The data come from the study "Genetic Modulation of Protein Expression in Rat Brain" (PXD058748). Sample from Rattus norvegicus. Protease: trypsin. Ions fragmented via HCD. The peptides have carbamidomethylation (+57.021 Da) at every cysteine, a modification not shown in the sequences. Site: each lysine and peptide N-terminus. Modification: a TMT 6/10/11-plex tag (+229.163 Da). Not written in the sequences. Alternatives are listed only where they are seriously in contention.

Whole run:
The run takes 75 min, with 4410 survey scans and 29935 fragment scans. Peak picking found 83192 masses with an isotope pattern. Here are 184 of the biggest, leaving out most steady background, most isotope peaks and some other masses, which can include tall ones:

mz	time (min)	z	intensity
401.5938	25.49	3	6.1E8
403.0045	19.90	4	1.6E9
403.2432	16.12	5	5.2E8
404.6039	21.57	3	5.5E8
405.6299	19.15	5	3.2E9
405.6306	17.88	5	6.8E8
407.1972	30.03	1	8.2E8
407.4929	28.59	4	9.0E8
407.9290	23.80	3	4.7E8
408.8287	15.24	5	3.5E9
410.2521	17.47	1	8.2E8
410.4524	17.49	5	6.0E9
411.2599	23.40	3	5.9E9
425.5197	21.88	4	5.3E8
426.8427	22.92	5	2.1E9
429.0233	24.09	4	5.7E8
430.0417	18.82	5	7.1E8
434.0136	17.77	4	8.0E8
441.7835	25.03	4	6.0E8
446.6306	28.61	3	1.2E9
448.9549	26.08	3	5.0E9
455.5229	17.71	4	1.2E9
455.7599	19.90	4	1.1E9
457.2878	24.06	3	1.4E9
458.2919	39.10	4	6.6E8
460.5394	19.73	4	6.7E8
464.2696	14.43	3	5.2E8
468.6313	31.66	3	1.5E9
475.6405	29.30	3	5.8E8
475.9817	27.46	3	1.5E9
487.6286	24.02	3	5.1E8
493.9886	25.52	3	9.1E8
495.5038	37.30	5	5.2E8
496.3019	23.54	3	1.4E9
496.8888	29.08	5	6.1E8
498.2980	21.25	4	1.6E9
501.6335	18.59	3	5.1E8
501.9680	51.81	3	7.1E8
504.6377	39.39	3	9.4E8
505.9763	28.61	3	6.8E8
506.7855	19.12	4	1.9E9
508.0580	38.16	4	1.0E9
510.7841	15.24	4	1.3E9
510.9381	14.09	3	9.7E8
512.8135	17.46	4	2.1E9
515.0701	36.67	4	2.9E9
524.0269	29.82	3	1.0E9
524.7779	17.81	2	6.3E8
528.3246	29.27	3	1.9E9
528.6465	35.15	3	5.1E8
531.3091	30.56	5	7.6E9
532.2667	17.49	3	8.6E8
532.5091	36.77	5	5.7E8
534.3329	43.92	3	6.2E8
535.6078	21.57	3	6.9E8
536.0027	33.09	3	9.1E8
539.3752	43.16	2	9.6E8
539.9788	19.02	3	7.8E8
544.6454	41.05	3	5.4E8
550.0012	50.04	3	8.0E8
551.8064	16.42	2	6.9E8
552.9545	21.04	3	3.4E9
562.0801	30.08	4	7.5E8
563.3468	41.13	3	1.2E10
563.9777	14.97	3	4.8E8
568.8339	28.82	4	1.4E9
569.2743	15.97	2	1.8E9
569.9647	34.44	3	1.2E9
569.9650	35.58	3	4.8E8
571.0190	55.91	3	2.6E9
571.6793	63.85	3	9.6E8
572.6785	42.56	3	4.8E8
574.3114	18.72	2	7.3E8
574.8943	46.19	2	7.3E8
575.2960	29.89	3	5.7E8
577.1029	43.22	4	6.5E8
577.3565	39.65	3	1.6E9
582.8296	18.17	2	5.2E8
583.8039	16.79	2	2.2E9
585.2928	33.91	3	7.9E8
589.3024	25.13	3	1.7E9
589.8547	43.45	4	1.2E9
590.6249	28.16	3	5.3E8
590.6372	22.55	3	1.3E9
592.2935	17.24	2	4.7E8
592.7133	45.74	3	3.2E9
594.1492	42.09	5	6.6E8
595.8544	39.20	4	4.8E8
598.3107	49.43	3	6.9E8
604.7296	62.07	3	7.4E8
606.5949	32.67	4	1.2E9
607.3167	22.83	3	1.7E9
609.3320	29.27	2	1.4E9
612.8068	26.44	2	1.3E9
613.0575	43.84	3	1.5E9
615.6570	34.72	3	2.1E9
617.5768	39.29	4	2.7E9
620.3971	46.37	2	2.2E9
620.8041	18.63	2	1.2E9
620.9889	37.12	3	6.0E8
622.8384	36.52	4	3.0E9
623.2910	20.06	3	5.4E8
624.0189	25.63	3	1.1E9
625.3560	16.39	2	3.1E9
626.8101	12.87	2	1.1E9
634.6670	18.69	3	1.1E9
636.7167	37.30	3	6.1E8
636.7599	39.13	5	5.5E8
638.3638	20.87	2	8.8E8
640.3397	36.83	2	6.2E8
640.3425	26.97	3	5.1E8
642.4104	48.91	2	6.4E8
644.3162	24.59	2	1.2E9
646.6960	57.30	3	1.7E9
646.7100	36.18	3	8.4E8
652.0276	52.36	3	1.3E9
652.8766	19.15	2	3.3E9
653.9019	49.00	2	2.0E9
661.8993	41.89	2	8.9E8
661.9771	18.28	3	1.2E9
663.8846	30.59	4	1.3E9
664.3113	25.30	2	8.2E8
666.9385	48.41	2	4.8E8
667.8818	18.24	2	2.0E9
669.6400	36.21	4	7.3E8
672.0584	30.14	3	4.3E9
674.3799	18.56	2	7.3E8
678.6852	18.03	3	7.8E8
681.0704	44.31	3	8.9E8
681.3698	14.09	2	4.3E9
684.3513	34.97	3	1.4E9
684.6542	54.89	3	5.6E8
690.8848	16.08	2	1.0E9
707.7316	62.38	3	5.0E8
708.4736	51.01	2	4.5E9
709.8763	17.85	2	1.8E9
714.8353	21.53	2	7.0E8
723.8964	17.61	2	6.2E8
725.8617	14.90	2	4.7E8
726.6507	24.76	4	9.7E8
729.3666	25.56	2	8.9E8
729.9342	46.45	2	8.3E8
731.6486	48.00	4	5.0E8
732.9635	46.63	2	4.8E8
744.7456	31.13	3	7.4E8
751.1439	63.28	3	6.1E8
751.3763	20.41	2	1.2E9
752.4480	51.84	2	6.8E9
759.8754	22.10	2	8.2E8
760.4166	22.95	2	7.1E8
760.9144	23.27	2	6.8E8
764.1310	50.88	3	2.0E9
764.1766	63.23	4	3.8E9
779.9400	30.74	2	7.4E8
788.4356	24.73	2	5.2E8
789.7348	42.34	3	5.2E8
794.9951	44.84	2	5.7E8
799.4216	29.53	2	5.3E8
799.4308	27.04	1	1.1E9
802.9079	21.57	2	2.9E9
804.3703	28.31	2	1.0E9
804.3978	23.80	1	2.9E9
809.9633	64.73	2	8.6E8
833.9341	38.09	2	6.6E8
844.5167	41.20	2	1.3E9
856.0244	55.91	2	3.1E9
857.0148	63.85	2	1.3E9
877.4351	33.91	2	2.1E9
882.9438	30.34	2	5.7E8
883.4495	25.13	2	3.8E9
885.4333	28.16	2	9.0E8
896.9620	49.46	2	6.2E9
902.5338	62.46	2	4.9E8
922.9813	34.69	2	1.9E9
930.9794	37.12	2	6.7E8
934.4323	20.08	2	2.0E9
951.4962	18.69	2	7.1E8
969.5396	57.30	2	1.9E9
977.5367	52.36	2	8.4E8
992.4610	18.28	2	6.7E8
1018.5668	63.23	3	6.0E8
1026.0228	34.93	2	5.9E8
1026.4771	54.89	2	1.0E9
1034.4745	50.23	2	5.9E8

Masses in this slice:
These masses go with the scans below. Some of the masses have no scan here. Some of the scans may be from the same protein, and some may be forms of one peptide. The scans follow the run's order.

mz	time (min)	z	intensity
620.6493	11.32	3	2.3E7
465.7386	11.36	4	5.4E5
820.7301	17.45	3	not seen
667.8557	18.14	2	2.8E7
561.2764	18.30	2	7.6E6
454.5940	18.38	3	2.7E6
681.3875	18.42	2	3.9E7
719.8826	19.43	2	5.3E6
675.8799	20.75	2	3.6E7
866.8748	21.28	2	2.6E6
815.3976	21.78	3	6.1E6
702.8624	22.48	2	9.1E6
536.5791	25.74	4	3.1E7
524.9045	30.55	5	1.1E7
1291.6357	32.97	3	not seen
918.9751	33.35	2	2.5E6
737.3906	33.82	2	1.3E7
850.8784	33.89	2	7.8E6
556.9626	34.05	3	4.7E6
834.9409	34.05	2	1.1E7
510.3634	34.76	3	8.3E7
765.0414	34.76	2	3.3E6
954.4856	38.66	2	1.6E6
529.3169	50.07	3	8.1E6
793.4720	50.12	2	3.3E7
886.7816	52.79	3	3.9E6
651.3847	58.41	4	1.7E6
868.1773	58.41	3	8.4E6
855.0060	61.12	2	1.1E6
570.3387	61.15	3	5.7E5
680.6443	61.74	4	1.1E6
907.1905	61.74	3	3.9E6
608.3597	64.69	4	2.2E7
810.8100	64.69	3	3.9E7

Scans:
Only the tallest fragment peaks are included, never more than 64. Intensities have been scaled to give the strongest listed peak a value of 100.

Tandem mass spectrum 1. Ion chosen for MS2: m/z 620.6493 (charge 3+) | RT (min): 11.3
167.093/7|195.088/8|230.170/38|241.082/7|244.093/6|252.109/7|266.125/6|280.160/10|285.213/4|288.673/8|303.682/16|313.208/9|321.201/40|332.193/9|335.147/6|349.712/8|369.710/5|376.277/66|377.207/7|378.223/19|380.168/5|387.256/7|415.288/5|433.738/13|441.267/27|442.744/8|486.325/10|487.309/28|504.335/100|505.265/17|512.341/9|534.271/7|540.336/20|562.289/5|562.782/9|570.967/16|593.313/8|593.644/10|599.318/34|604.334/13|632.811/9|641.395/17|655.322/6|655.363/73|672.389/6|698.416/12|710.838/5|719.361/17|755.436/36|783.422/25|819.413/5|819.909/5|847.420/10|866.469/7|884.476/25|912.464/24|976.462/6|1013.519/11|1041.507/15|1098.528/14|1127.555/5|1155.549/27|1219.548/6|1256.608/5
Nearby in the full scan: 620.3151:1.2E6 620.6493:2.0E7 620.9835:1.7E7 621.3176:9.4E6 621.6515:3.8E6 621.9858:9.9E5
Peak labels:
y1 +K 376.28
y2 +Q 504.34
y3 +H 641.40
y3++ 321.20
y4 +G 698.42
y4++ 349.71
y5 +G 755.44
y5++ 378.22
y6 +E 884.48
y6++ 442.74
y7 +E 1013.52
y9 +DQ 1256.61
b1 +M(ox) 377.21
b2 +Q 505.27
b3 +V 604.33
b4 +D 719.36
b5 +Q 847.42
b6 +E 976.46
b9 +EGG 1219.55
y2-H2O 486.33
y2-NH3 487.31
y5-NH3++ 369.71
y6-H2O 866.47
y6-H2O++ 433.74
y8-H2O++ 562.29
y8-NH3++ 562.78
b2-CH4SO 441.27
b3-CH4SO 540.34
b4-CH4SO 655.36
b5-CH4SO 783.42
b6-CH4SO 912.46
b7-CH4SO 1041.51
b8-CH4SO 1098.53
b9-CH4SO 1155.55
parent-CH4SO+++ 599.32
int GH-CO 167.09
int GH 195.09
int DQ 244.09
int GGH 252.11
int HQ 266.13
int GGHQ 380.17
cleaved tag 230.17
Ranked matches:
- M(ox)QVDQEEGGHQK, 0.99
From: Heat shock 70 kDa protein 4L (Hspa4l, F7F2F3)

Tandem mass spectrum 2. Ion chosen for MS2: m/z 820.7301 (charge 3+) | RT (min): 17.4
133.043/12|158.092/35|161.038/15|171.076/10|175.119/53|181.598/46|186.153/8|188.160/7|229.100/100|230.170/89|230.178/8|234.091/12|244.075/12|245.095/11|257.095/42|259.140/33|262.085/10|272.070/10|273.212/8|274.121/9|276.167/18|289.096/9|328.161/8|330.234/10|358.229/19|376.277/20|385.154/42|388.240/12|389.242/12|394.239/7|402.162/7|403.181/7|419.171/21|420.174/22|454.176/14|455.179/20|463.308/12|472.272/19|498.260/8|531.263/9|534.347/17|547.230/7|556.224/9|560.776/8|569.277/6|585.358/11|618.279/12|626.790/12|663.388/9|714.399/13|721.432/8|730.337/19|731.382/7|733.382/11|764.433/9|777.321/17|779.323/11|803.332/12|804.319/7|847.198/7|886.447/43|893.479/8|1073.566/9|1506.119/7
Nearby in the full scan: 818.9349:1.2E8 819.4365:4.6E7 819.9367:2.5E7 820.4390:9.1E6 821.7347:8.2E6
Peak labels:
y1 +K 376.28
y2 +S 463.31
y3 +A 534.35
y4 +E 663.39
y5 +T 764.43
y6 +E 893.48
b1 +Q 358.23
b2 +N 472.27
b3 +L 585.36
b4 +E 714.40
b6 +GD 886.45
b8++ +HN 569.28
b9++ +D 626.79
y8-CH4SO 1073.57
y8-NH3++ 560.78
b9-NH3++ 618.28
a1 330.23
cleaved tag 230.17
Ranked matches:
- QNLEGDHNDAPM(ox)ETEASK, 0.99
From: Heat shock 70 kDa protein 4L (Hspa4l, F7F2F3)

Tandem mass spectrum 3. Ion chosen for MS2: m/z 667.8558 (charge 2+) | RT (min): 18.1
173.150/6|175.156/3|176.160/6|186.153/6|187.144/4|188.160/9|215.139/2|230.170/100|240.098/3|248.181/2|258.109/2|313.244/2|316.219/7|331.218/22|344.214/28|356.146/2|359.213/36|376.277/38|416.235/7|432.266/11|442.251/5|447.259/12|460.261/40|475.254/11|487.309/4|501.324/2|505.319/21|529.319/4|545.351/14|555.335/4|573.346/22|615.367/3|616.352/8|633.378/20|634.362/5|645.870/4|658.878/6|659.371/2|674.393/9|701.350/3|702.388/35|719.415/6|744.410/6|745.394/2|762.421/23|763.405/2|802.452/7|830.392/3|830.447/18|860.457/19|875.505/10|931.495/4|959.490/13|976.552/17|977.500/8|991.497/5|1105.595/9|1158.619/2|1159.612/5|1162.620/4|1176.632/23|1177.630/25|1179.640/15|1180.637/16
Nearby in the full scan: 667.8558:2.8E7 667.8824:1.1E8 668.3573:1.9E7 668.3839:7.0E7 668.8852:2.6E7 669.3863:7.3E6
Peak labels:
y1 +K 376.28
y2 +E 505.32
y3 +E 634.36
y4 +E 763.41
y5 +P 860.46
y6 +M 991.50
b1 +N 344.21
b2 +M 475.25
b4 +PE 701.35
b5 +E 830.39
y2-H2O 487.31
y3-H2O 616.35
y4-H2O 745.39
a1 316.22
a2 447.26
int PEE 356.15
cleaved tag 230.17
Ranked matches:
- NMPEEEK, 0.99
From: Tetratricopeptide repeat protein 1 (Ttc1, F7ER79)
Another precursor seems to contribute: ETIEQEK [z=2] - b2 460.26, b3 573.35, y3 633.38, b4 702.39, y4 762.42, b5 830.45, y5 875.51, b6 959.49, y6 976.55

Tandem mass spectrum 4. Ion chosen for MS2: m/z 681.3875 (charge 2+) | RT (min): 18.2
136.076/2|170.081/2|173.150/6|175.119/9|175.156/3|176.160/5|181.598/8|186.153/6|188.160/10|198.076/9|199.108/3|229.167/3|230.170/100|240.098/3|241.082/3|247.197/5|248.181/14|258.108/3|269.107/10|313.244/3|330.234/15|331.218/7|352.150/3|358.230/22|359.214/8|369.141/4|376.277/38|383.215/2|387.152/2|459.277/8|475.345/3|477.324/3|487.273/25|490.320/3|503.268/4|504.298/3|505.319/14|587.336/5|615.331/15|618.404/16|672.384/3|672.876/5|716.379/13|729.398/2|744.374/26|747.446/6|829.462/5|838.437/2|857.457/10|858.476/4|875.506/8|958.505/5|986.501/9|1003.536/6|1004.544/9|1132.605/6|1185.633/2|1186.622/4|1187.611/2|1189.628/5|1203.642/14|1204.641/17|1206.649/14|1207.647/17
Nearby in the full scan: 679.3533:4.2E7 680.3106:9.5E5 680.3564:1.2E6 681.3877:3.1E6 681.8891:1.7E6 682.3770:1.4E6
Peak labels:
y1 +K 376.28
y2 +E 505.32
y3 +L 618.40
y4 +E 747.45
y5 +Q 875.51
y6 +E 1004.54
b1 +Q 358.23
b2 +E 487.27
b3 +Q 615.33
b4 +E 744.37
b5 +L 857.46
b6 +E 986.50
y5-NH3 858.48
a1 330.23
a2 459.28
a3 587.34
a4 716.38
a5 829.46
a6 958.51
parent-H2O++ 672.38
parent-NH3++ 672.88
int EQE-H2O 369.14
int EQE 387.15
cleaved tag 230.17
Ranked matches:
- QEQELEK, 0.99
From: Histone deacetylase 4 (Hdac4, Q99P99)

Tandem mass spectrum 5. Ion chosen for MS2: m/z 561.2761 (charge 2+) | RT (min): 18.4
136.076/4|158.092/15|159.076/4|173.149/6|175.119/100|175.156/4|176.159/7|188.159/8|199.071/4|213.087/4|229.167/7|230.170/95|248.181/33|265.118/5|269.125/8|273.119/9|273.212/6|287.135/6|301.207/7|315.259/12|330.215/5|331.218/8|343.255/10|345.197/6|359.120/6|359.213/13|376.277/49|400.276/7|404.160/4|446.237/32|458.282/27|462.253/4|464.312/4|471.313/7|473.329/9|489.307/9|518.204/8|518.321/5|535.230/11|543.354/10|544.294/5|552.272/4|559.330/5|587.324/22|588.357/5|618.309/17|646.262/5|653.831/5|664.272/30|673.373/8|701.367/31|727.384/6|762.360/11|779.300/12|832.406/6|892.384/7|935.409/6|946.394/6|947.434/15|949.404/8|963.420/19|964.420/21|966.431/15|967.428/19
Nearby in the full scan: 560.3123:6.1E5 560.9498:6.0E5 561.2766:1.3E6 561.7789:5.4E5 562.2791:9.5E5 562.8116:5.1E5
Peak labels:
y1 +R 175.12
y4 +NMD 535.23
y5 +E 664.27
y6 +D 779.30
b1 +I 343.26
b2 +D 458.28
b3 +E 587.32
b4 +N 701.37
b5 +M 832.41
b6 +D 947.43
y1-NH3 158.09
y2-NH3 273.12
y3-NH3 404.16
y4-NH3 518.20
y5-H2O 646.26
a1 315.26
a3 559.33
a4 673.37
parent-H2O++ 552.27
int DEN 359.12
cleaved tag 230.17
Ranked matches:
- IDENMDR, 0.99
From: Spectrin repeat containing nuclear envelope protein 1 (Syne1, A0ABK0LEP2)

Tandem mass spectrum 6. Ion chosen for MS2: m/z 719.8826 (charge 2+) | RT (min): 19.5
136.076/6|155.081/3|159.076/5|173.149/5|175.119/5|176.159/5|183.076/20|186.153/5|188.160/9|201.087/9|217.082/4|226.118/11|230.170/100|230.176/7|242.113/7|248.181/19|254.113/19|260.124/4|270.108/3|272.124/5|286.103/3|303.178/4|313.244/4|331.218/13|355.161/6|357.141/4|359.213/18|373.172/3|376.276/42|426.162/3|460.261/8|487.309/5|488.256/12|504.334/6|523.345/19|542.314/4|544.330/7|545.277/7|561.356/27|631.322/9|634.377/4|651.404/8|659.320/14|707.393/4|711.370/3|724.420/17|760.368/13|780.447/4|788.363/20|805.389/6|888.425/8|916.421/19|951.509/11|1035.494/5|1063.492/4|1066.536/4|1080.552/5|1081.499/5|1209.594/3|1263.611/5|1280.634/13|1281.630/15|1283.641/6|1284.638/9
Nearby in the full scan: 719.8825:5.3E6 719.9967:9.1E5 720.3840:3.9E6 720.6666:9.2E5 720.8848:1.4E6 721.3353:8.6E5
Peak labels:
y1 +K 376.28
y2 +F 523.35
y3 +Q 651.40
y4 +E 780.45
y6 +GN 951.51
y7 +E 1080.55
b1 +E 359.21
b2 +E 488.26
b3 +G 545.28
b4 +N 659.32
b5 +E 788.36
b6 +Q 916.42
b7 +F 1063.49
y3-NH3 634.38
a1 331.22
a2 460.26
a4 631.32
a5 760.37
a6 888.43
a7 1035.49
parent-NH3++ 711.37
cleaved tag 230.17
Ranked matches:
- EEGNEQFK, 0.99
From: Tetratricopeptide repeat protein 1 (Ttc1, F7ER79)

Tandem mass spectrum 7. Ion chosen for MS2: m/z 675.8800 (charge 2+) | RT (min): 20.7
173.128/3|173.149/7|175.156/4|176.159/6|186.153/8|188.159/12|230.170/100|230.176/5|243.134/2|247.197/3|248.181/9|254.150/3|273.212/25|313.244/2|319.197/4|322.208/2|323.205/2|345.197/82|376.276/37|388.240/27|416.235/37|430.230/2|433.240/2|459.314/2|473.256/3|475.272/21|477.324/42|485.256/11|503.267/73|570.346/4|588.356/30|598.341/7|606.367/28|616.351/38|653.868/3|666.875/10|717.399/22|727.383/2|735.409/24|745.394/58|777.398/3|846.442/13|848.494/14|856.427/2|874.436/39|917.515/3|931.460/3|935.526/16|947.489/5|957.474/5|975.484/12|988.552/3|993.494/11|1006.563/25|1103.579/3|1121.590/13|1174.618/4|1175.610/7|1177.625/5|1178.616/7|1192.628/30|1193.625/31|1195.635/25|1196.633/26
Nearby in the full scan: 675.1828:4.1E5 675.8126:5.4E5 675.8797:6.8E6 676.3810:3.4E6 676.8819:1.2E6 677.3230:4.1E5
Peak labels:
y1 +K 376.28
y2 +T 477.32
y3 +E 606.37
y4 +E 735.41
y5 +L 848.49
y6 +S 935.53
y7 +A 1006.56
b1 +D 345.20
b2 +A 416.24
b3 +S 503.27
b4 +L 616.35
b5 +E 745.39
b6 +E 874.44
b7 +T 975.48
y2-H2O 459.31
y3-H2O 588.36
y4-H2O 717.40
y6-H2O 917.52
y7-H2O 988.55
b3-H2O 485.26
b4-H2O 598.34
b5-H2O 727.38
b6-H2O 856.43
b7-H2O 957.47
a2 388.24
a3 475.27
a6 846.44
a7 947.49
parent-H2O++ 666.88
int LE 243.13
cleaved tag 230.17
Ranked matches:
- DASLEETK, 0.99
From: E3 ubiquitin-protein ligase HUWE1 (Huwe1, P51593)

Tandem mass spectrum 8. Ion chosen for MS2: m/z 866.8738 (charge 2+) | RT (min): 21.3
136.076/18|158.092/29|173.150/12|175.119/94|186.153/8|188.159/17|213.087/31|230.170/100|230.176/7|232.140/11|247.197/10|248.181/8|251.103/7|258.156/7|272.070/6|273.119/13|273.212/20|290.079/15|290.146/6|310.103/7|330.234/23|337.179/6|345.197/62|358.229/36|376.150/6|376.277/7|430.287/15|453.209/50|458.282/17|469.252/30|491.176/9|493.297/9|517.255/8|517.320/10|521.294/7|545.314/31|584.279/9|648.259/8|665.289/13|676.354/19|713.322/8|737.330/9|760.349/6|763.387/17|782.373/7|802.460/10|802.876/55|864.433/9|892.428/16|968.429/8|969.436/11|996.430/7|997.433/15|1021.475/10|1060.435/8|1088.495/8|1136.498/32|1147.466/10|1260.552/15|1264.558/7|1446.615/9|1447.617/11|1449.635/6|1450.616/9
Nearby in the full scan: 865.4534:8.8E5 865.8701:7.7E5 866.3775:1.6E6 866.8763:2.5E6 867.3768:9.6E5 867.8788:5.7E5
Peak labels:
y1 +R 175.12
b1 +D 345.20
b2 +L 458.28
b3 +S 545.31
b4 +M 676.35
b5 +S 763.39
b6 +E 892.43
b7 +E 1021.48
b8 +D 1136.50
b9 +Q 1264.56
y1-NH3 158.09
y2-CH4SO 258.16
a2 430.29
a3 517.32
a6 864.43
cleaved tag 230.17
Ranked matches:
- DLSMSEEDQM(ox)M(ox)R, 0.99
From: E3 ubiquitin-protein ligase HUWE1 (Huwe1, P51593)

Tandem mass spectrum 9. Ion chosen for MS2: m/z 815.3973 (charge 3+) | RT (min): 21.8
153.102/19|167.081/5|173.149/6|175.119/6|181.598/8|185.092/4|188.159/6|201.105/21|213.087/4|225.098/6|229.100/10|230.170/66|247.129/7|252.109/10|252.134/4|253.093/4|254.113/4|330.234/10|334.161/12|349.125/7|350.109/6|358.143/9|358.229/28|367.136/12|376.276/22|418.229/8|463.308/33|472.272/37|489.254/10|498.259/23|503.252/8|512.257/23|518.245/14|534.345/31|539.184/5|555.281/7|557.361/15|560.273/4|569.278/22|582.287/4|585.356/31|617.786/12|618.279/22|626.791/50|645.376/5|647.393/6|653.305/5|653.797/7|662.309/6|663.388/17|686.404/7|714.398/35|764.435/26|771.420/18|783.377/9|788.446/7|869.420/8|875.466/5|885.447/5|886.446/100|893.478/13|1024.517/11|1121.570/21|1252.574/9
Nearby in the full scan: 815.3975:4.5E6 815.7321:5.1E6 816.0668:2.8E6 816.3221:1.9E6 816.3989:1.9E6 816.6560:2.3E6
Relative to scan 2, this peptide measures about 16.00 Da lighter. Recurring here: that scan's b8++, b9++, y1, y2, y3, y4, y5 and y6.
Peak labels:
y1 +K 376.28
y2 +S 463.31
y3 +A 534.35
y4 +E 663.39
y5 +T 764.44
y6 +E 893.48
y7 +M 1024.52
y8 +P 1121.57
b1 +Q 358.23
b2 +N 472.27
b3 +L 585.36
b4 +E 714.40
b5 +G 771.42
b6 +D 886.45
b7++ +H 512.26
b8++ +N 569.28
b9 +D 1252.57
b9++ 626.79
b10++ +A 662.31
y4-H2O 645.38
y6-H2O 875.47
b6-NH3 869.42
b7-H2O++ 503.25
b8-H2O++ 560.27
b9-H2O++ 617.79
b9-NH3++ 618.28
b10-H2O++ 653.31
b10-NH3++ 653.80
a1 330.23
a3 557.36
a4 686.40
int PM-CO 201.11
int DH-CO 225.10
int PM 229.10
int HN 252.11
int DH 253.09
int PME 358.14
int DHN 367.14
cleaved tag 230.17
Ranked matches:
- QNLEGDHNDAPMETEASK, 0.99
From: Heat shock 70 kDa protein 4L (Hspa4l, F7F2F3)

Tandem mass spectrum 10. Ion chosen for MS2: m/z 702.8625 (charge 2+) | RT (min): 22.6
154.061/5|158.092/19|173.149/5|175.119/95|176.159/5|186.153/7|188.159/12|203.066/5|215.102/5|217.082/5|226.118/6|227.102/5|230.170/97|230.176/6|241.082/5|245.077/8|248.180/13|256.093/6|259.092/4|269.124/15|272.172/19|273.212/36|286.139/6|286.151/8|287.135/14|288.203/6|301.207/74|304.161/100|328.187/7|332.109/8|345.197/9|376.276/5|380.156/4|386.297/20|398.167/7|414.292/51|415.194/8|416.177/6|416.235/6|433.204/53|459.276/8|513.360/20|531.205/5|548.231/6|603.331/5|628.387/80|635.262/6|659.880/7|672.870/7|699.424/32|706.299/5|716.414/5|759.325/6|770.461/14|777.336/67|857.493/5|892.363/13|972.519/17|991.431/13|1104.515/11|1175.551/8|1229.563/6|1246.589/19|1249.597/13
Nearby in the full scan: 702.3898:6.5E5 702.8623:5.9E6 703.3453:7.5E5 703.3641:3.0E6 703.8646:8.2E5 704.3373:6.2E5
Peak labels:
y1 +R 175.12
y2 +E 304.16
y3 +E 433.20
y4 +D 548.23
y5 +S 635.26
y6 +A 706.30
y7 +A 777.34
y8 +D 892.36
y9 +V 991.43
y10 +I 1104.52
b1 +A 301.21
b2 +I 414.29
b3 +V 513.36
b4 +D 628.39
b5 +A 699.42
b6 +A 770.46
b7 +S 857.49
b8 +D 972.52
y1-NH3 158.09
y2-H2O 286.15
y2-NH3 287.14
y3-H2O 415.19
y3-NH3 416.18
y4-NH3 531.21
y7-H2O 759.33
a1 273.21
a2 386.30
int SD 203.07
int VD 215.10
int DE-CO 217.08
int EE-H2O 241.08
int DE 245.08
int EE 259.09
int VDA 286.14
int IVD 328.19
int SDE 332.11
cleaved tag 230.17
Ranked matches:
- AIVDAASDEER, 0.99
From: Histone PARylation factor 1 (Hpf1, A0A8I6AFC5)

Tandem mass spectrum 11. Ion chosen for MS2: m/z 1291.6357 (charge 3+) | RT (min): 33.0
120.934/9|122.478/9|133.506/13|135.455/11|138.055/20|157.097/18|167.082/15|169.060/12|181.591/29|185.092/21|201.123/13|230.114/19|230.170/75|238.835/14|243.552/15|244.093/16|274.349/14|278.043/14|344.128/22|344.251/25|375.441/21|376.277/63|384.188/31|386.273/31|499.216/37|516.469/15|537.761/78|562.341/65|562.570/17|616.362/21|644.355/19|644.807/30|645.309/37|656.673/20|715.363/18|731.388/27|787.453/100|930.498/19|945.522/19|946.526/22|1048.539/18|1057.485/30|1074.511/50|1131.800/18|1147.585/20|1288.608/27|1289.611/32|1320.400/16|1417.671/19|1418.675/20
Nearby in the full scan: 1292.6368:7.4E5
Peak labels:
y1 +K 376.28
y3 +GE 562.34
y5 +PQ 787.45
y7 +GT 945.52
y9 +SD 1147.59
b1 +R 386.27
b3 +EE 644.36
b4 +S 731.39
b7 +PMD 1074.51
b7++ 537.76
b9 +VD 1288.61
b9++ 644.81
b7-NH3 1057.49
a3 616.36
int SP-CO 157.10
int SP-H2O 167.08
int SP 185.09
int SI 201.12
int TQ 230.11
int DQ 244.09
int PMD 344.13
int PSAQ 384.19
int PSAQD 499.22
cleaved tag 230.17
b9++ isotope 645.31
y7 isotope 946.53
b9 isotope 1289.61
Ranked matches:
- REESPMDVDQPSPSAQDTQSIVVSDGTPQGEK, 0.90
From: E3 ubiquitin-protein ligase HUWE1 (Huwe1, P51593)

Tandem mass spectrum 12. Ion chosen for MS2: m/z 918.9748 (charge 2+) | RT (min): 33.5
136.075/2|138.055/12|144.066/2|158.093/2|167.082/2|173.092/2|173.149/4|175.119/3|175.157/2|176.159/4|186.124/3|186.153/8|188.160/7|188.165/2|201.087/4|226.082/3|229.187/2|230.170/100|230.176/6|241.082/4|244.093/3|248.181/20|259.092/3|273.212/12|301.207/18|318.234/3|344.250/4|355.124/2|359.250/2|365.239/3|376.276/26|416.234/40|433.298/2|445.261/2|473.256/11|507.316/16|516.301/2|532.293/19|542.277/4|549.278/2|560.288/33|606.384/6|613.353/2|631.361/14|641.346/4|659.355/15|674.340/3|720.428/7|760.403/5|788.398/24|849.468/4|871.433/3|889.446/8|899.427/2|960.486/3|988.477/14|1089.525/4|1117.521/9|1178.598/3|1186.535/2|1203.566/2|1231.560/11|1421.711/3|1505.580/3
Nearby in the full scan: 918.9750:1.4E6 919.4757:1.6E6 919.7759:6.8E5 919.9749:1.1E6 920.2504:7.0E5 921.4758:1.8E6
Peak labels:
y1 +K 376.28
y2 +M 507.32
y3 +V 606.38
y4 +N 720.43
y5 +E 849.47
y8 +EEA 1178.60
y11 +GSV 1421.71
b1 +A 301.21
b2 +D 416.23
b3 +G 473.26
b4 +S 560.29
b5 +V 659.36
b6 +E 788.40
b8 +EA 988.48
b9 +E 1117.52
b10 +N 1231.56
y1-NH3 359.25
y10-NH3++ 674.34
b4-H2O 542.28
b5-H2O 641.35
b7-H2O 899.43
a1 273.21
a3 445.26
a4 532.29
a5 631.36
a6 760.40
a8 960.49
a9 1089.53
a10 1203.57
int EA-CO 173.09
int EA 201.09
int EN-H2O 226.08
int EE-H2O 241.08
int EN 244.09
int EE 259.09
cleaved tag 230.17
Ranked matches:
- ADGSVEEAENVMK, 0.99
From: Spectrin repeat containing nuclear envelope protein 1 (Syne1, A0ABK0LEP2)

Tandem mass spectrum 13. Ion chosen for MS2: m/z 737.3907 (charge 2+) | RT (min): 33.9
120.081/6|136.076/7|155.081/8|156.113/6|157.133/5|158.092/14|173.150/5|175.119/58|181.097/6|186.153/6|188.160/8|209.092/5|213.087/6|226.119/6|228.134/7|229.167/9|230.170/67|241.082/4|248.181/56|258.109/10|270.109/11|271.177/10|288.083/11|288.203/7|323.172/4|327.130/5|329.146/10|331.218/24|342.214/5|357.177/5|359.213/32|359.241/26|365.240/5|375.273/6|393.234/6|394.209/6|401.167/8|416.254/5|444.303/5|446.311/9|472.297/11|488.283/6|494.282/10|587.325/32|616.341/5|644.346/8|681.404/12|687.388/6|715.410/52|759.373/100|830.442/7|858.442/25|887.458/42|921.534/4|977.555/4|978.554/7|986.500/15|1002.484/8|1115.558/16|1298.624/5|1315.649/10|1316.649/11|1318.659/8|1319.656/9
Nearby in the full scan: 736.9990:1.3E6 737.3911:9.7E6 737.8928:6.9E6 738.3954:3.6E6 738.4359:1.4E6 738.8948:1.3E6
Peak labels:
y1 +R 175.12
y2 +L 288.20
y3 +A 359.24
y4 +E 488.28
y5 +Q 616.34
y6 +V 715.41
y7 +D 830.44
y8 +G 887.46
y9 +D 1002.48
b1 +E 359.21
b2 +L 472.30
b3 +D 587.33
b4 +G 644.35
b5 +D 759.37
b6 +V 858.44
b7 +Q 986.50
y1-NH3 158.09
y2-NH3 271.18
y3-NH3 342.21
a1 331.22
a2 444.30
int VQ 228.13
int QE 258.11
int DGD 288.08
int QEA 329.15
int VQE 357.18
int LDGD 401.17
cleaved tag 230.17
Ranked matches:
- ELDGDVQEALR, 0.99
From: Spectrin repeat containing nuclear envelope protein 1 (Syne1, A0ABK0LEP2)

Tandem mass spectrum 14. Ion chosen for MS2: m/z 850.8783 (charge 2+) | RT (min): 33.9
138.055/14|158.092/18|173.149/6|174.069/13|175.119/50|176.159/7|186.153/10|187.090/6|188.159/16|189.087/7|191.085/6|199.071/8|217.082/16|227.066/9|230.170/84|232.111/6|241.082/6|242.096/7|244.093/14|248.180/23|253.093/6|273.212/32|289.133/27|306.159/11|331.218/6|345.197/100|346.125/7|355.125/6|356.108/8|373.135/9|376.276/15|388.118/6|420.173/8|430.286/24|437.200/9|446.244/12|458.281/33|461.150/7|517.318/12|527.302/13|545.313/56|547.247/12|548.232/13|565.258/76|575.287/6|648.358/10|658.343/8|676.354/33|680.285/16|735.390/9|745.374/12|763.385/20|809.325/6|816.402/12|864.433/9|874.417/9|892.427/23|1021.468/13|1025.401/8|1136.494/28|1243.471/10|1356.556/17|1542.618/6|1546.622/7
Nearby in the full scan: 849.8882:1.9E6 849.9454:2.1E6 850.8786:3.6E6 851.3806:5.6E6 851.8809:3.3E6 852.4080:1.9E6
Relative to scan 8, the neutral mass is about 31.99 Da lighter. Recurring here: that scan's b2, b3, b4, b5, b6, b7, b8 and y1.
Peak labels:
y1 +R 175.12
y2 +M 306.16
y3 +M 437.20
y4 +Q 565.26
y5 +D 680.29
y6 +E 809.33
y8 +SE 1025.40
y10 +SM 1243.47
y11 +L 1356.56
b1 +D 345.20
b2 +L 458.28
b3 +S 545.31
b4 +M 676.35
b5 +S 763.39
b6 +E 892.43
b7 +E 1021.47
b8 +D 1136.49
y1-NH3 158.09
y2-NH3 289.13
y3-NH3 420.17
y4-H2O 547.25
y4-NH3 548.23
b3-H2O 527.30
b4-H2O 658.34
b5-H2O 745.37
b6-H2O 874.42
a2 430.29
a3 517.32
a4 648.36
a5 735.39
a6 864.43
int SE-CO 189.09
int SE-H2O 199.07
int SE 217.08
int DQ 244.09
int SEE 346.13
int EDQ-H2O 355.13
int EDQ 373.14
int SEED 461.15
cleaved tag 230.17
Ranked matches:
- DLSMSEEDQMMR, 0.99
From: E3 ubiquitin-protein ligase HUWE1 (Huwe1, P51593)

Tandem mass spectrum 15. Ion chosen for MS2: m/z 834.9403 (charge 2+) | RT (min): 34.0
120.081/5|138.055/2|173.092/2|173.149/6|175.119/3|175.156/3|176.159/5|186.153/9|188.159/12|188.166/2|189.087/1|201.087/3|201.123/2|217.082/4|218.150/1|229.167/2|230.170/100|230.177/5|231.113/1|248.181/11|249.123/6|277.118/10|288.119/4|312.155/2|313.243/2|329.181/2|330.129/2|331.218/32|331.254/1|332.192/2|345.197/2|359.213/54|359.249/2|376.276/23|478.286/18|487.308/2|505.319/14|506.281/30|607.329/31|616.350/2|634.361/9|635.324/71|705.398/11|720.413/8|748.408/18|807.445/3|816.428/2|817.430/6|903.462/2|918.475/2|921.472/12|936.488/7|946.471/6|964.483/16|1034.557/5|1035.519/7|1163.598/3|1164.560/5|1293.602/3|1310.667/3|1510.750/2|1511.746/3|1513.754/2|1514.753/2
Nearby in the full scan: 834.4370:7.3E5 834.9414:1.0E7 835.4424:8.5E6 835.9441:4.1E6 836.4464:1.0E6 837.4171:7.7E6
Peak labels:
y1 +K 376.28
y2 +E 505.32
y3 +E 634.36
y4 +A 705.40
y6 +SE 921.47
y7 +I 1034.56
y8 +E 1163.60
y9 +F 1310.67
b1 +E 359.21
b2 +F 506.28
b3 +E 635.32
b4 +I 748.41
b6 +SE 964.48
b7 +A 1035.52
b8 +E 1164.56
b9 +E 1293.60
y1-NH3 359.25
y2-H2O 487.31
y3-H2O 616.35
y5-H2O 816.43
y6-H2O 903.46
b5-H2O 817.43
b6-H2O 946.47
a1 331.22
a2 478.29
a3 607.33
a4 720.41
a6 936.49
int EA-CO 173.09
int SE-CO 189.09
int EA 201.09
int IS 201.12
int SE 217.08
int FE-CO 249.12
int FE 277.12
int SEA 288.12
int EAE 330.13
immonium F 120.08
cleaved tag 230.17
Ranked matches:
- EFEISEAEEK, 0.99
From: Syndecan-2 (Sdc2, P34900)

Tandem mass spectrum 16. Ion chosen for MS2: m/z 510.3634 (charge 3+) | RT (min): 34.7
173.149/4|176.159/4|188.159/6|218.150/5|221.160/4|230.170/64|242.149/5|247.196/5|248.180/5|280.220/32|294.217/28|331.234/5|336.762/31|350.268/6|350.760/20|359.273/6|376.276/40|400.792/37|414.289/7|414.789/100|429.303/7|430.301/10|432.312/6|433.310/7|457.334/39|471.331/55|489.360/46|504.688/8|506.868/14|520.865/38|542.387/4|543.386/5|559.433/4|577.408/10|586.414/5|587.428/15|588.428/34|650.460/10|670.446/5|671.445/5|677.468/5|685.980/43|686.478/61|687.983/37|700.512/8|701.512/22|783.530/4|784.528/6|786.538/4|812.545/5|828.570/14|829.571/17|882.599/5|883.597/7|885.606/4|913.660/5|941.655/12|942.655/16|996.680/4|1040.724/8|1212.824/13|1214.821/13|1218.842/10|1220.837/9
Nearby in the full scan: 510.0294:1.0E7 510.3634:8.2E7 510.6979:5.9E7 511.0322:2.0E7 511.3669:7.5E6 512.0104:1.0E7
Peak labels:
y1 +K 376.28
y2 +L 489.36
y3 +V 588.43
y4 +L 701.51
y5 +Q 829.57
y6 +I 942.66
b1 +K 587.43
b1++ 294.22
b2 +I 700.51
b2++ 350.76
b3 +Q 828.57
b3++ 414.79
b4 +L 941.66
b4++ 471.33
b5 +V 1040.72
b5++ 520.87
b6++ +L 577.41
y5-NH3 812.55
a1 559.43
a4 913.66
parent-NH3+++ 504.69
int IQ 242.15
cleaved tag 230.17
Ranked matches:
- KIQLVLK, 0.99
From: Heat shock 70 kDa protein 4L (Hspa4l, F7F2F3)

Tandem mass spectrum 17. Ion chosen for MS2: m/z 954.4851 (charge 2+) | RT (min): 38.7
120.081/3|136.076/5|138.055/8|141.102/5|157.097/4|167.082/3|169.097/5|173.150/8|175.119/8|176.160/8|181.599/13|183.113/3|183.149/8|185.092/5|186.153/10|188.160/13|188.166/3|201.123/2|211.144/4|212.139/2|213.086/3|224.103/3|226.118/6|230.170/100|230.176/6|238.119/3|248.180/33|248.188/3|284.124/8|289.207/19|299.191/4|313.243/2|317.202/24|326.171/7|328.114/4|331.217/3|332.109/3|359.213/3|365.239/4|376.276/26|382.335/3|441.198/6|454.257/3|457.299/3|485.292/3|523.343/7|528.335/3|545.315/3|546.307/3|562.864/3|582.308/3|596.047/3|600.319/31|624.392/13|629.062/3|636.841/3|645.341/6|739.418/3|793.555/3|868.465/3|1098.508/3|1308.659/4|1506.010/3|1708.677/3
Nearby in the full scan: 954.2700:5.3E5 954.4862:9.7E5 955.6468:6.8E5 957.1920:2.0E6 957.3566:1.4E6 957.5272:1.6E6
Peak labels:
y1 +K 376.28
y2 +F 523.34
y3 +T 624.39
y4 +D 739.42
y5 +E 868.47
y7 +DD 1098.51
y9 +PL 1308.66
b1 +S 317.20
b3 +PA 485.29
b4 +D 600.32
b4-H2O 582.31
a1 289.21
a3 457.30
int PAD 284.12
int DPL 326.17
int DPLD 441.20
immonium F 120.08
cleaved tag 230.17
Ranked matches:
- SPADPLDDEDTFK, 0.99
From: Double-strand break repair protein (Mre11, A0ABK0LXP3)

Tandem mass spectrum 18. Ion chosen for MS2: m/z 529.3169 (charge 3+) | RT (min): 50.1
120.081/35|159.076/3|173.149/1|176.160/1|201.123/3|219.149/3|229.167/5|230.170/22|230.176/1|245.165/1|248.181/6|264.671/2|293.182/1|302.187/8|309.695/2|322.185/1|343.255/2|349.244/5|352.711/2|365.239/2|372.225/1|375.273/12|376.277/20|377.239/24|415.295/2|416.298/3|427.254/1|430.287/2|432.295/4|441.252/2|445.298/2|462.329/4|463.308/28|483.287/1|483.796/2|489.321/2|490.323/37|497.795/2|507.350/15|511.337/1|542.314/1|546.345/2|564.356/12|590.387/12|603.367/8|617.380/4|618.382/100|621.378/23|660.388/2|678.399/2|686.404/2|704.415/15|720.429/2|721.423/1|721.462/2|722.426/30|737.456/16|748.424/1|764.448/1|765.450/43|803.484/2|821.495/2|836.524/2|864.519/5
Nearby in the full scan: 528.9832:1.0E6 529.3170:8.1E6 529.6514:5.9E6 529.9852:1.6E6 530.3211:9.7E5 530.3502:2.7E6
Peak labels:
y1 +K 376.28
y2 +S 463.31
y3 +T 564.36
y4 +G 621.38
y5 +T 722.43
y6 +V 821.50
b1 +F 377.24
b2 +L 490.32
b3 +Q 618.38
b4 +F 765.45
b5 +V 864.52
y2-H2O 445.30
y3-H2O 546.35
y4-H2O 603.37
y4-H2O++ 302.19
y5-H2O 704.42
y5-H2O++ 352.71
y6-H2O 803.48
b4-NH3 748.42
a1 349.24
a2 462.33
a3 590.39
a4 737.46
a5 836.52
int TG 159.08
int VT 201.12
immonium F 120.08
cleaved tag 230.17
Ranked matches:
- FLQFVTGTSK, 0.99
From: E3 ubiquitin-protein ligase HUWE1 (Huwe1, P51593)

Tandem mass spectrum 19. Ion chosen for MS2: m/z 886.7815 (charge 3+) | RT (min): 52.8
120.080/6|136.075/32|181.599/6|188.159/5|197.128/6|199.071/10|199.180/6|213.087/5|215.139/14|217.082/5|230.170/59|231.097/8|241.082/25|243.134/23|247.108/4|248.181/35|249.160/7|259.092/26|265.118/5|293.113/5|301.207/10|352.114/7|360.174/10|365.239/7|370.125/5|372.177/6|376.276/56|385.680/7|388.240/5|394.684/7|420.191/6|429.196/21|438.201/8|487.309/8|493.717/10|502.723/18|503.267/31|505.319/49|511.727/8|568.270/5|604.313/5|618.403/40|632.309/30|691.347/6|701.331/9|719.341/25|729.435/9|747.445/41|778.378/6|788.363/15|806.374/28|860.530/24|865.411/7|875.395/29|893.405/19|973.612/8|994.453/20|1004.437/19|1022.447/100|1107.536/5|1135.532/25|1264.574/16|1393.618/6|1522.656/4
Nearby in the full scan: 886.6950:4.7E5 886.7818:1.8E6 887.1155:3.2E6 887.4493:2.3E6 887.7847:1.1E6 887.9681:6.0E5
Peak labels:
y1 +K 376.28
y2 +E 505.32
y3 +L 618.40
y4 +E 747.45
y5 +I 860.53
y6 +L 973.61
y6++ 487.31
b1 +A 301.21
b2 +S 388.24
b3 +D 503.27
b4 +E 632.31
b5 +S 719.34
b6 +S 806.37
b7 +S 893.41
b8 +E 1022.45
b9 +L 1135.53
b10 +E 1264.57
b11 +E 1393.62
b12 +E 1522.66
y4-H2O 729.44
b5-H2O 701.33
b6-H2O 788.36
b7-H2O 875.40
b8-H2O 1004.44
a4 604.31
a5 691.35
a6 778.38
a7 865.41
a8 994.45
a9 1107.54
int ES-H2O 199.07
int EL-CO 215.14
int ES 217.08
int EE-CO 231.10
int EE-H2O 241.08
int EL 243.13
int EE 259.09
int EY-CO 265.12
int EY 293.11
int ELE 372.18
immonium Y 136.08
cleaved tag 230.17
Ranked matches:
- ASDESSSELEEEYLIELEK, 0.99
From: Tetratricopeptide repeat protein 1 (Ttc1, F7ER79)

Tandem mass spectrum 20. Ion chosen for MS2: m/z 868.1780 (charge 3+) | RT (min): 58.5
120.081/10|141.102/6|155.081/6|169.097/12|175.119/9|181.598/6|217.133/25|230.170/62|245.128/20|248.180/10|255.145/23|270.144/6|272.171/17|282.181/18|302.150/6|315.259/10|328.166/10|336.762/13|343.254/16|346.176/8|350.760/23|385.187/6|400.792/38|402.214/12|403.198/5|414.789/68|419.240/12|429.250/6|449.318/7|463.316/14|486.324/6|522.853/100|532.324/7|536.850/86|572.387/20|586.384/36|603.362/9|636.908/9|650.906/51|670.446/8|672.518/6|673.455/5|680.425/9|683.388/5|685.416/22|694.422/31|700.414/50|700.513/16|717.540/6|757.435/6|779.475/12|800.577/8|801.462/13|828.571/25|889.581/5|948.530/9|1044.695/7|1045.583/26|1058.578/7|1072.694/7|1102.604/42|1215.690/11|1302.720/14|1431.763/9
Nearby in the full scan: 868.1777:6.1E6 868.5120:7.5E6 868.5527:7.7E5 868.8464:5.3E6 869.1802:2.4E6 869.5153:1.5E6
Peak labels:
y1 +R 175.12
y2 +P 272.17
y3 +F 419.24
y4 +I 532.32
y5 +A 603.36
y6 +P 700.41
y7 +T 801.46
y8 +F 948.53
y9 +P 1045.58
y10 +G 1102.60
y11 +L 1215.69
y12 +S 1302.72
y13 +E 1431.76
b1 +L 343.25
b2 +K 700.51
b2++ 350.76
b3 +Q 828.57
b3++ 414.79
b4++ +P 463.32
b5 +F 1072.69
b5++ 536.85
b6++ +V 586.38
b7++ +E 650.91
b8++ +S 694.42
b10++ +LG 779.48
y2-NH3 255.15
y3-NH3 402.21
y6-NH3 683.39
b8-H2O++ 685.42
a1 315.26
a2 672.52
a3 800.58
a5 1044.70
int PA-CO 141.10
int GP 155.08
int PA 169.10
int PF-CO 217.13
int PF 245.13
int TPA 270.14
int PAI 282.18
int GPF 302.15
int PFT-H2O 328.17
int PFT 346.18
int GPFT 403.20
int PAIF 429.25
int KQ 486.32
immonium F 120.08
cleaved tag 230.17
Ranked matches:
- LKQPFVESLGPFTPAIFPR, 0.99
From: Angiotensinogen (Agt, P01015)

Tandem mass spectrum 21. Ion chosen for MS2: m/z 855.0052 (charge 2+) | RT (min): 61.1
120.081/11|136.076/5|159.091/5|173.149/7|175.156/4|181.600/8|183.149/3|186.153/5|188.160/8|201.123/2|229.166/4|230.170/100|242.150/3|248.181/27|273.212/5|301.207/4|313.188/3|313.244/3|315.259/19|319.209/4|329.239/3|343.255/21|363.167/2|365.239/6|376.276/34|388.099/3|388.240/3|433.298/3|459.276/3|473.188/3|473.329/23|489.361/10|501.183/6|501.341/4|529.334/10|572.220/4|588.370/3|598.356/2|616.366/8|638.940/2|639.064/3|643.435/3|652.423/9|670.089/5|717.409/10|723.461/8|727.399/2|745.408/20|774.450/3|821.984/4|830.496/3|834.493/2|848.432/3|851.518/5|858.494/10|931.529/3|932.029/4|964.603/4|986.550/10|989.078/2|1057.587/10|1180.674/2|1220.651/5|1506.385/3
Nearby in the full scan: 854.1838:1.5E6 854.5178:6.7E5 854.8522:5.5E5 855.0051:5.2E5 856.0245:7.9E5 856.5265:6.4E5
Peak labels:
y1 +K 376.28
y2 +I 489.36
y3 +Y 652.42
y4 +A 723.46
y5 +Q 851.52
y6 +L 964.60
y8 +SE 1180.67
b1 +I 343.26
b2 +W 529.33
b3 +S 616.37
b4 +E 745.41
b5 +L 858.49
b6 +Q 986.55
b7 +A 1057.59
b8 +Y 1220.65
y5-NH3 834.49
b3-H2O 598.36
b4-H2O 727.40
a1 315.26
a2 501.34
a3 588.37
a4 717.41
a5 830.50
int LQ 242.15
int LQA 313.19
int QAY 363.17
immonium Y 136.08
immonium W 159.09
cleaved tag 230.17
Ranked matches:
- IWSELQAYIK, 0.99
From: Adenylyl cyclase-associated protein 2 (Cap2, P52481)

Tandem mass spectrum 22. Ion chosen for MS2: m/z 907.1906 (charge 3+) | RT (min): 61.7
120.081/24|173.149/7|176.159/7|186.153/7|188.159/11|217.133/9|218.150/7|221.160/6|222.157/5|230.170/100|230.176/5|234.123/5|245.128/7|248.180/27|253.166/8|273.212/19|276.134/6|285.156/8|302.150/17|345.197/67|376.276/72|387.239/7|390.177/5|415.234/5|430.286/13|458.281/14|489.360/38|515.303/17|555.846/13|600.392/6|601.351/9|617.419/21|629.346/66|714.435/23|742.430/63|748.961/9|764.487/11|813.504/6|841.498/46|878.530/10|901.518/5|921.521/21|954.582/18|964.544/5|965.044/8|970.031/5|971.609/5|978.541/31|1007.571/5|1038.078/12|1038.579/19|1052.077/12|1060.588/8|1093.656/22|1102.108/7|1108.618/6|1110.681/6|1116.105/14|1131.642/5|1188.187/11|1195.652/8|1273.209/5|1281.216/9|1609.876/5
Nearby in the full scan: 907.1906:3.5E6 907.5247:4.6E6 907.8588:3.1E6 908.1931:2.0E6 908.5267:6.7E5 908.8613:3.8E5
Peak labels:
y1 +K 376.28
y2 +I 489.36
y3 +Q 617.42
y4 +F 764.49
y5 +N 878.53
y6 +E 1007.57
y7 +T 1108.62
y8 +S 1195.65
y12 1609.88
y18++ 1131.64
y19++ +L 1188.19
b1 +D 345.20
b2 +L 458.28
b3 +G 515.30
b4 +N 629.35
b5 +L 742.43
b6 +V 841.50
b7 +L 954.58
b8 +R 1110.68
b8++ 555.85
b15++ 921.52
b16++ +N 978.54
b17++ +F 1052.08
b18++ +Q 1116.11
y3-NH3 600.39
b8-NH3 1093.66
b16-NH3++ 970.03
a2 430.29
a4 601.35
a5 714.44
a6 813.50
parent-NH3+++ 901.52
int PF-CO 217.13
int PF 245.13
int FQ 276.13
int LGN 285.16
int PFG 302.15
int NFQ 390.18
int PFGL 415.23
immonium F 120.08
cleaved tag 230.17
Ranked matches:
- DLGNLVLRPFGLSTENFQIK, 0.99
From: Tetratricopeptide repeat protein 1 (Ttc1, F7ER79)

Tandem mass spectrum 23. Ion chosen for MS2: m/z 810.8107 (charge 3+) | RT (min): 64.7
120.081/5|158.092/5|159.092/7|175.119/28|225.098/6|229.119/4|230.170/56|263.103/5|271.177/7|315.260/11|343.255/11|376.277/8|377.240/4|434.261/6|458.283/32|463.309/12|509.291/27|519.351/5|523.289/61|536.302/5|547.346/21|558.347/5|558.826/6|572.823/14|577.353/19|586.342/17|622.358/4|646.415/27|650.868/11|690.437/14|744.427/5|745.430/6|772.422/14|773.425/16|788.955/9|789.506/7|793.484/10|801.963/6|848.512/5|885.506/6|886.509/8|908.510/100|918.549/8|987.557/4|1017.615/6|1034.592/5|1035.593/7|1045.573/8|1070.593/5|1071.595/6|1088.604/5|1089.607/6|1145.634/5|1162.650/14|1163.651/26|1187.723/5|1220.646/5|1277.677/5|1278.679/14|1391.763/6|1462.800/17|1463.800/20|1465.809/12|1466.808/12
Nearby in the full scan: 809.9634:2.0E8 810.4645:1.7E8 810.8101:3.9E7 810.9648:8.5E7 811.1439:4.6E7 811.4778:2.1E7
Peak labels:
y1 +K 376.28
y2 +S 463.31
y3 +N 577.35
y4 +I 690.44
y5 +V 789.51
y6 +E 918.55
y7 +V 1017.62
y9 +GI 1187.72
b1 +F 377.24
b2 +G 434.26
b3 +L 547.35
b4 +V 646.42
b5 +F 793.48
b6 +D 908.51
b7 +H 1045.57
b7++ 523.29
b8++ +V 572.82
b9++ +V 622.36
b10++ +G 650.87
a3 519.35
int VE 229.12
int FD 263.10
immonium F 120.08
cleaved tag 230.17
Ranked matches:
- FGLVFDHVVGIVEVINSK, 0.99
From: Adenylyl cyclase-associated protein 2 (Cap2, P52481)

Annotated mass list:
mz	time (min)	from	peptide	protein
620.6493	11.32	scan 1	M(ox)QVDQEEGGHQK	Hspa4l
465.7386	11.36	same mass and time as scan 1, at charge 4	M(ox)QVDQEEGGHQK	Hspa4l
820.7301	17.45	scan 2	QNLEGDHNDAPM(ox)ETEASK	Hspa4l
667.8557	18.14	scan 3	NMPEEEK	Ttc1
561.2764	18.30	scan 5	IDENMDR	Syne1
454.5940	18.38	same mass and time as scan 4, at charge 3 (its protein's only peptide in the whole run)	QEQELEK	Hdac4 (rests on one peptide)
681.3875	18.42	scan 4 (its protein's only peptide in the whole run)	QEQELEK	Hdac4 (rests on one peptide)
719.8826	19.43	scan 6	EEGNEQFK	Ttc1
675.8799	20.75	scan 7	DASLEETK	Huwe1
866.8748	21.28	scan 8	DLSMSEEDQM(ox)M(ox)R	Huwe1
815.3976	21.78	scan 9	QNLEGDHNDAPMETEASK	Hspa4l
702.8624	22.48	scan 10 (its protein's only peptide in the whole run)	AIVDAASDEER	Hpf1 (rests on one peptide)
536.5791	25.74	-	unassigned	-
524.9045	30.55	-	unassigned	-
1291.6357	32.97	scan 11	REESPMDVDQPSPSAQDTQSIVVSDGTPQGEK	Huwe1
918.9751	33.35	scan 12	ADGSVEEAENVMK	Syne1
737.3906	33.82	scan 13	ELDGDVQEALR	Syne1
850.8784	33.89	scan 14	DLSMSEEDQMMR	Huwe1
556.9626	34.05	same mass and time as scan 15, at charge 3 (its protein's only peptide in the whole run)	EFEISEAEEK	Sdc2 (rests on one peptide)
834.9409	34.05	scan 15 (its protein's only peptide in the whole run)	EFEISEAEEK	Sdc2 (rests on one peptide)
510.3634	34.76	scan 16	KIQLVLK	Hspa4l
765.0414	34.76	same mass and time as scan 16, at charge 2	KIQLVLK	Hspa4l
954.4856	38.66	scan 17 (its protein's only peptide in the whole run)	SPADPLDDEDTFK	Mre11 (rests on one peptide)
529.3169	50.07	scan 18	FLQFVTGTSK	Huwe1
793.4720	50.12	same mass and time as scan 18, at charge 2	FLQFVTGTSK	Huwe1
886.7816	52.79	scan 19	ASDESSSELEEEYLIELEK	Ttc1
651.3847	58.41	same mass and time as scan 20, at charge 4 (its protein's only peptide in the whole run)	LKQPFVESLGPFTPAIFPR	Agt (rests on one peptide)
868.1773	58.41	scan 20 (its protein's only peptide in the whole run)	LKQPFVESLGPFTPAIFPR	Agt (rests on one peptide)
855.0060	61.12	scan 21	IWSELQAYIK	Cap2
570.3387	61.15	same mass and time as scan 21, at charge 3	IWSELQAYIK	Cap2
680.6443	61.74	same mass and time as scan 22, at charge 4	DLGNLVLRPFGLSTENFQIK	Ttc1
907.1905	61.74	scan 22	DLGNLVLRPFGLSTENFQIK	Ttc1
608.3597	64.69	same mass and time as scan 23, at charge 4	FGLVFDHVVGIVEVINSK	Cap2
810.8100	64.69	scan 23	FGLVFDHVVGIVEVINSK	Cap2

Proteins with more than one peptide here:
- Scans 1, 2, 9 and 16: 3 peptides of Heat shock 70 kDa protein 4L (Hspa4l, F7F2F3). These scans cover residues 680-697, 707-718 and 887-893 of its 1017 residues.
- Scans 3, 6, 19 and 22: 4 peptides of Tetratricopeptide repeat protein 1 (Ttc1, F7ER79). These scans cover residues 84-109, 121-128 and 253-272 of its 292 residues.
- Scans 5, 12 and 13: 3 peptides of Spectrin repeat containing nuclear envelope protein 1 (Syne1, A0ABK0LEP2). These scans cover residues 563-575, 2173-2179 and 4960-4970 of its 8820 residues.
- Scans 7, 8, 11, 14 and 18: 4 peptides of E3 ubiquitin-protein ligase HUWE1 (Huwe1, P51593). These scans cover residues 1442-1453, 1810-1817, 3884-3915 and 4376-4385 of its 4454 residues.
- Scans 21 and 23: 2 peptides of Adenylyl cyclase-associated protein 2 (Cap2, P52481). These scans cover residues 192-201 and 381-398 of its 477 residues.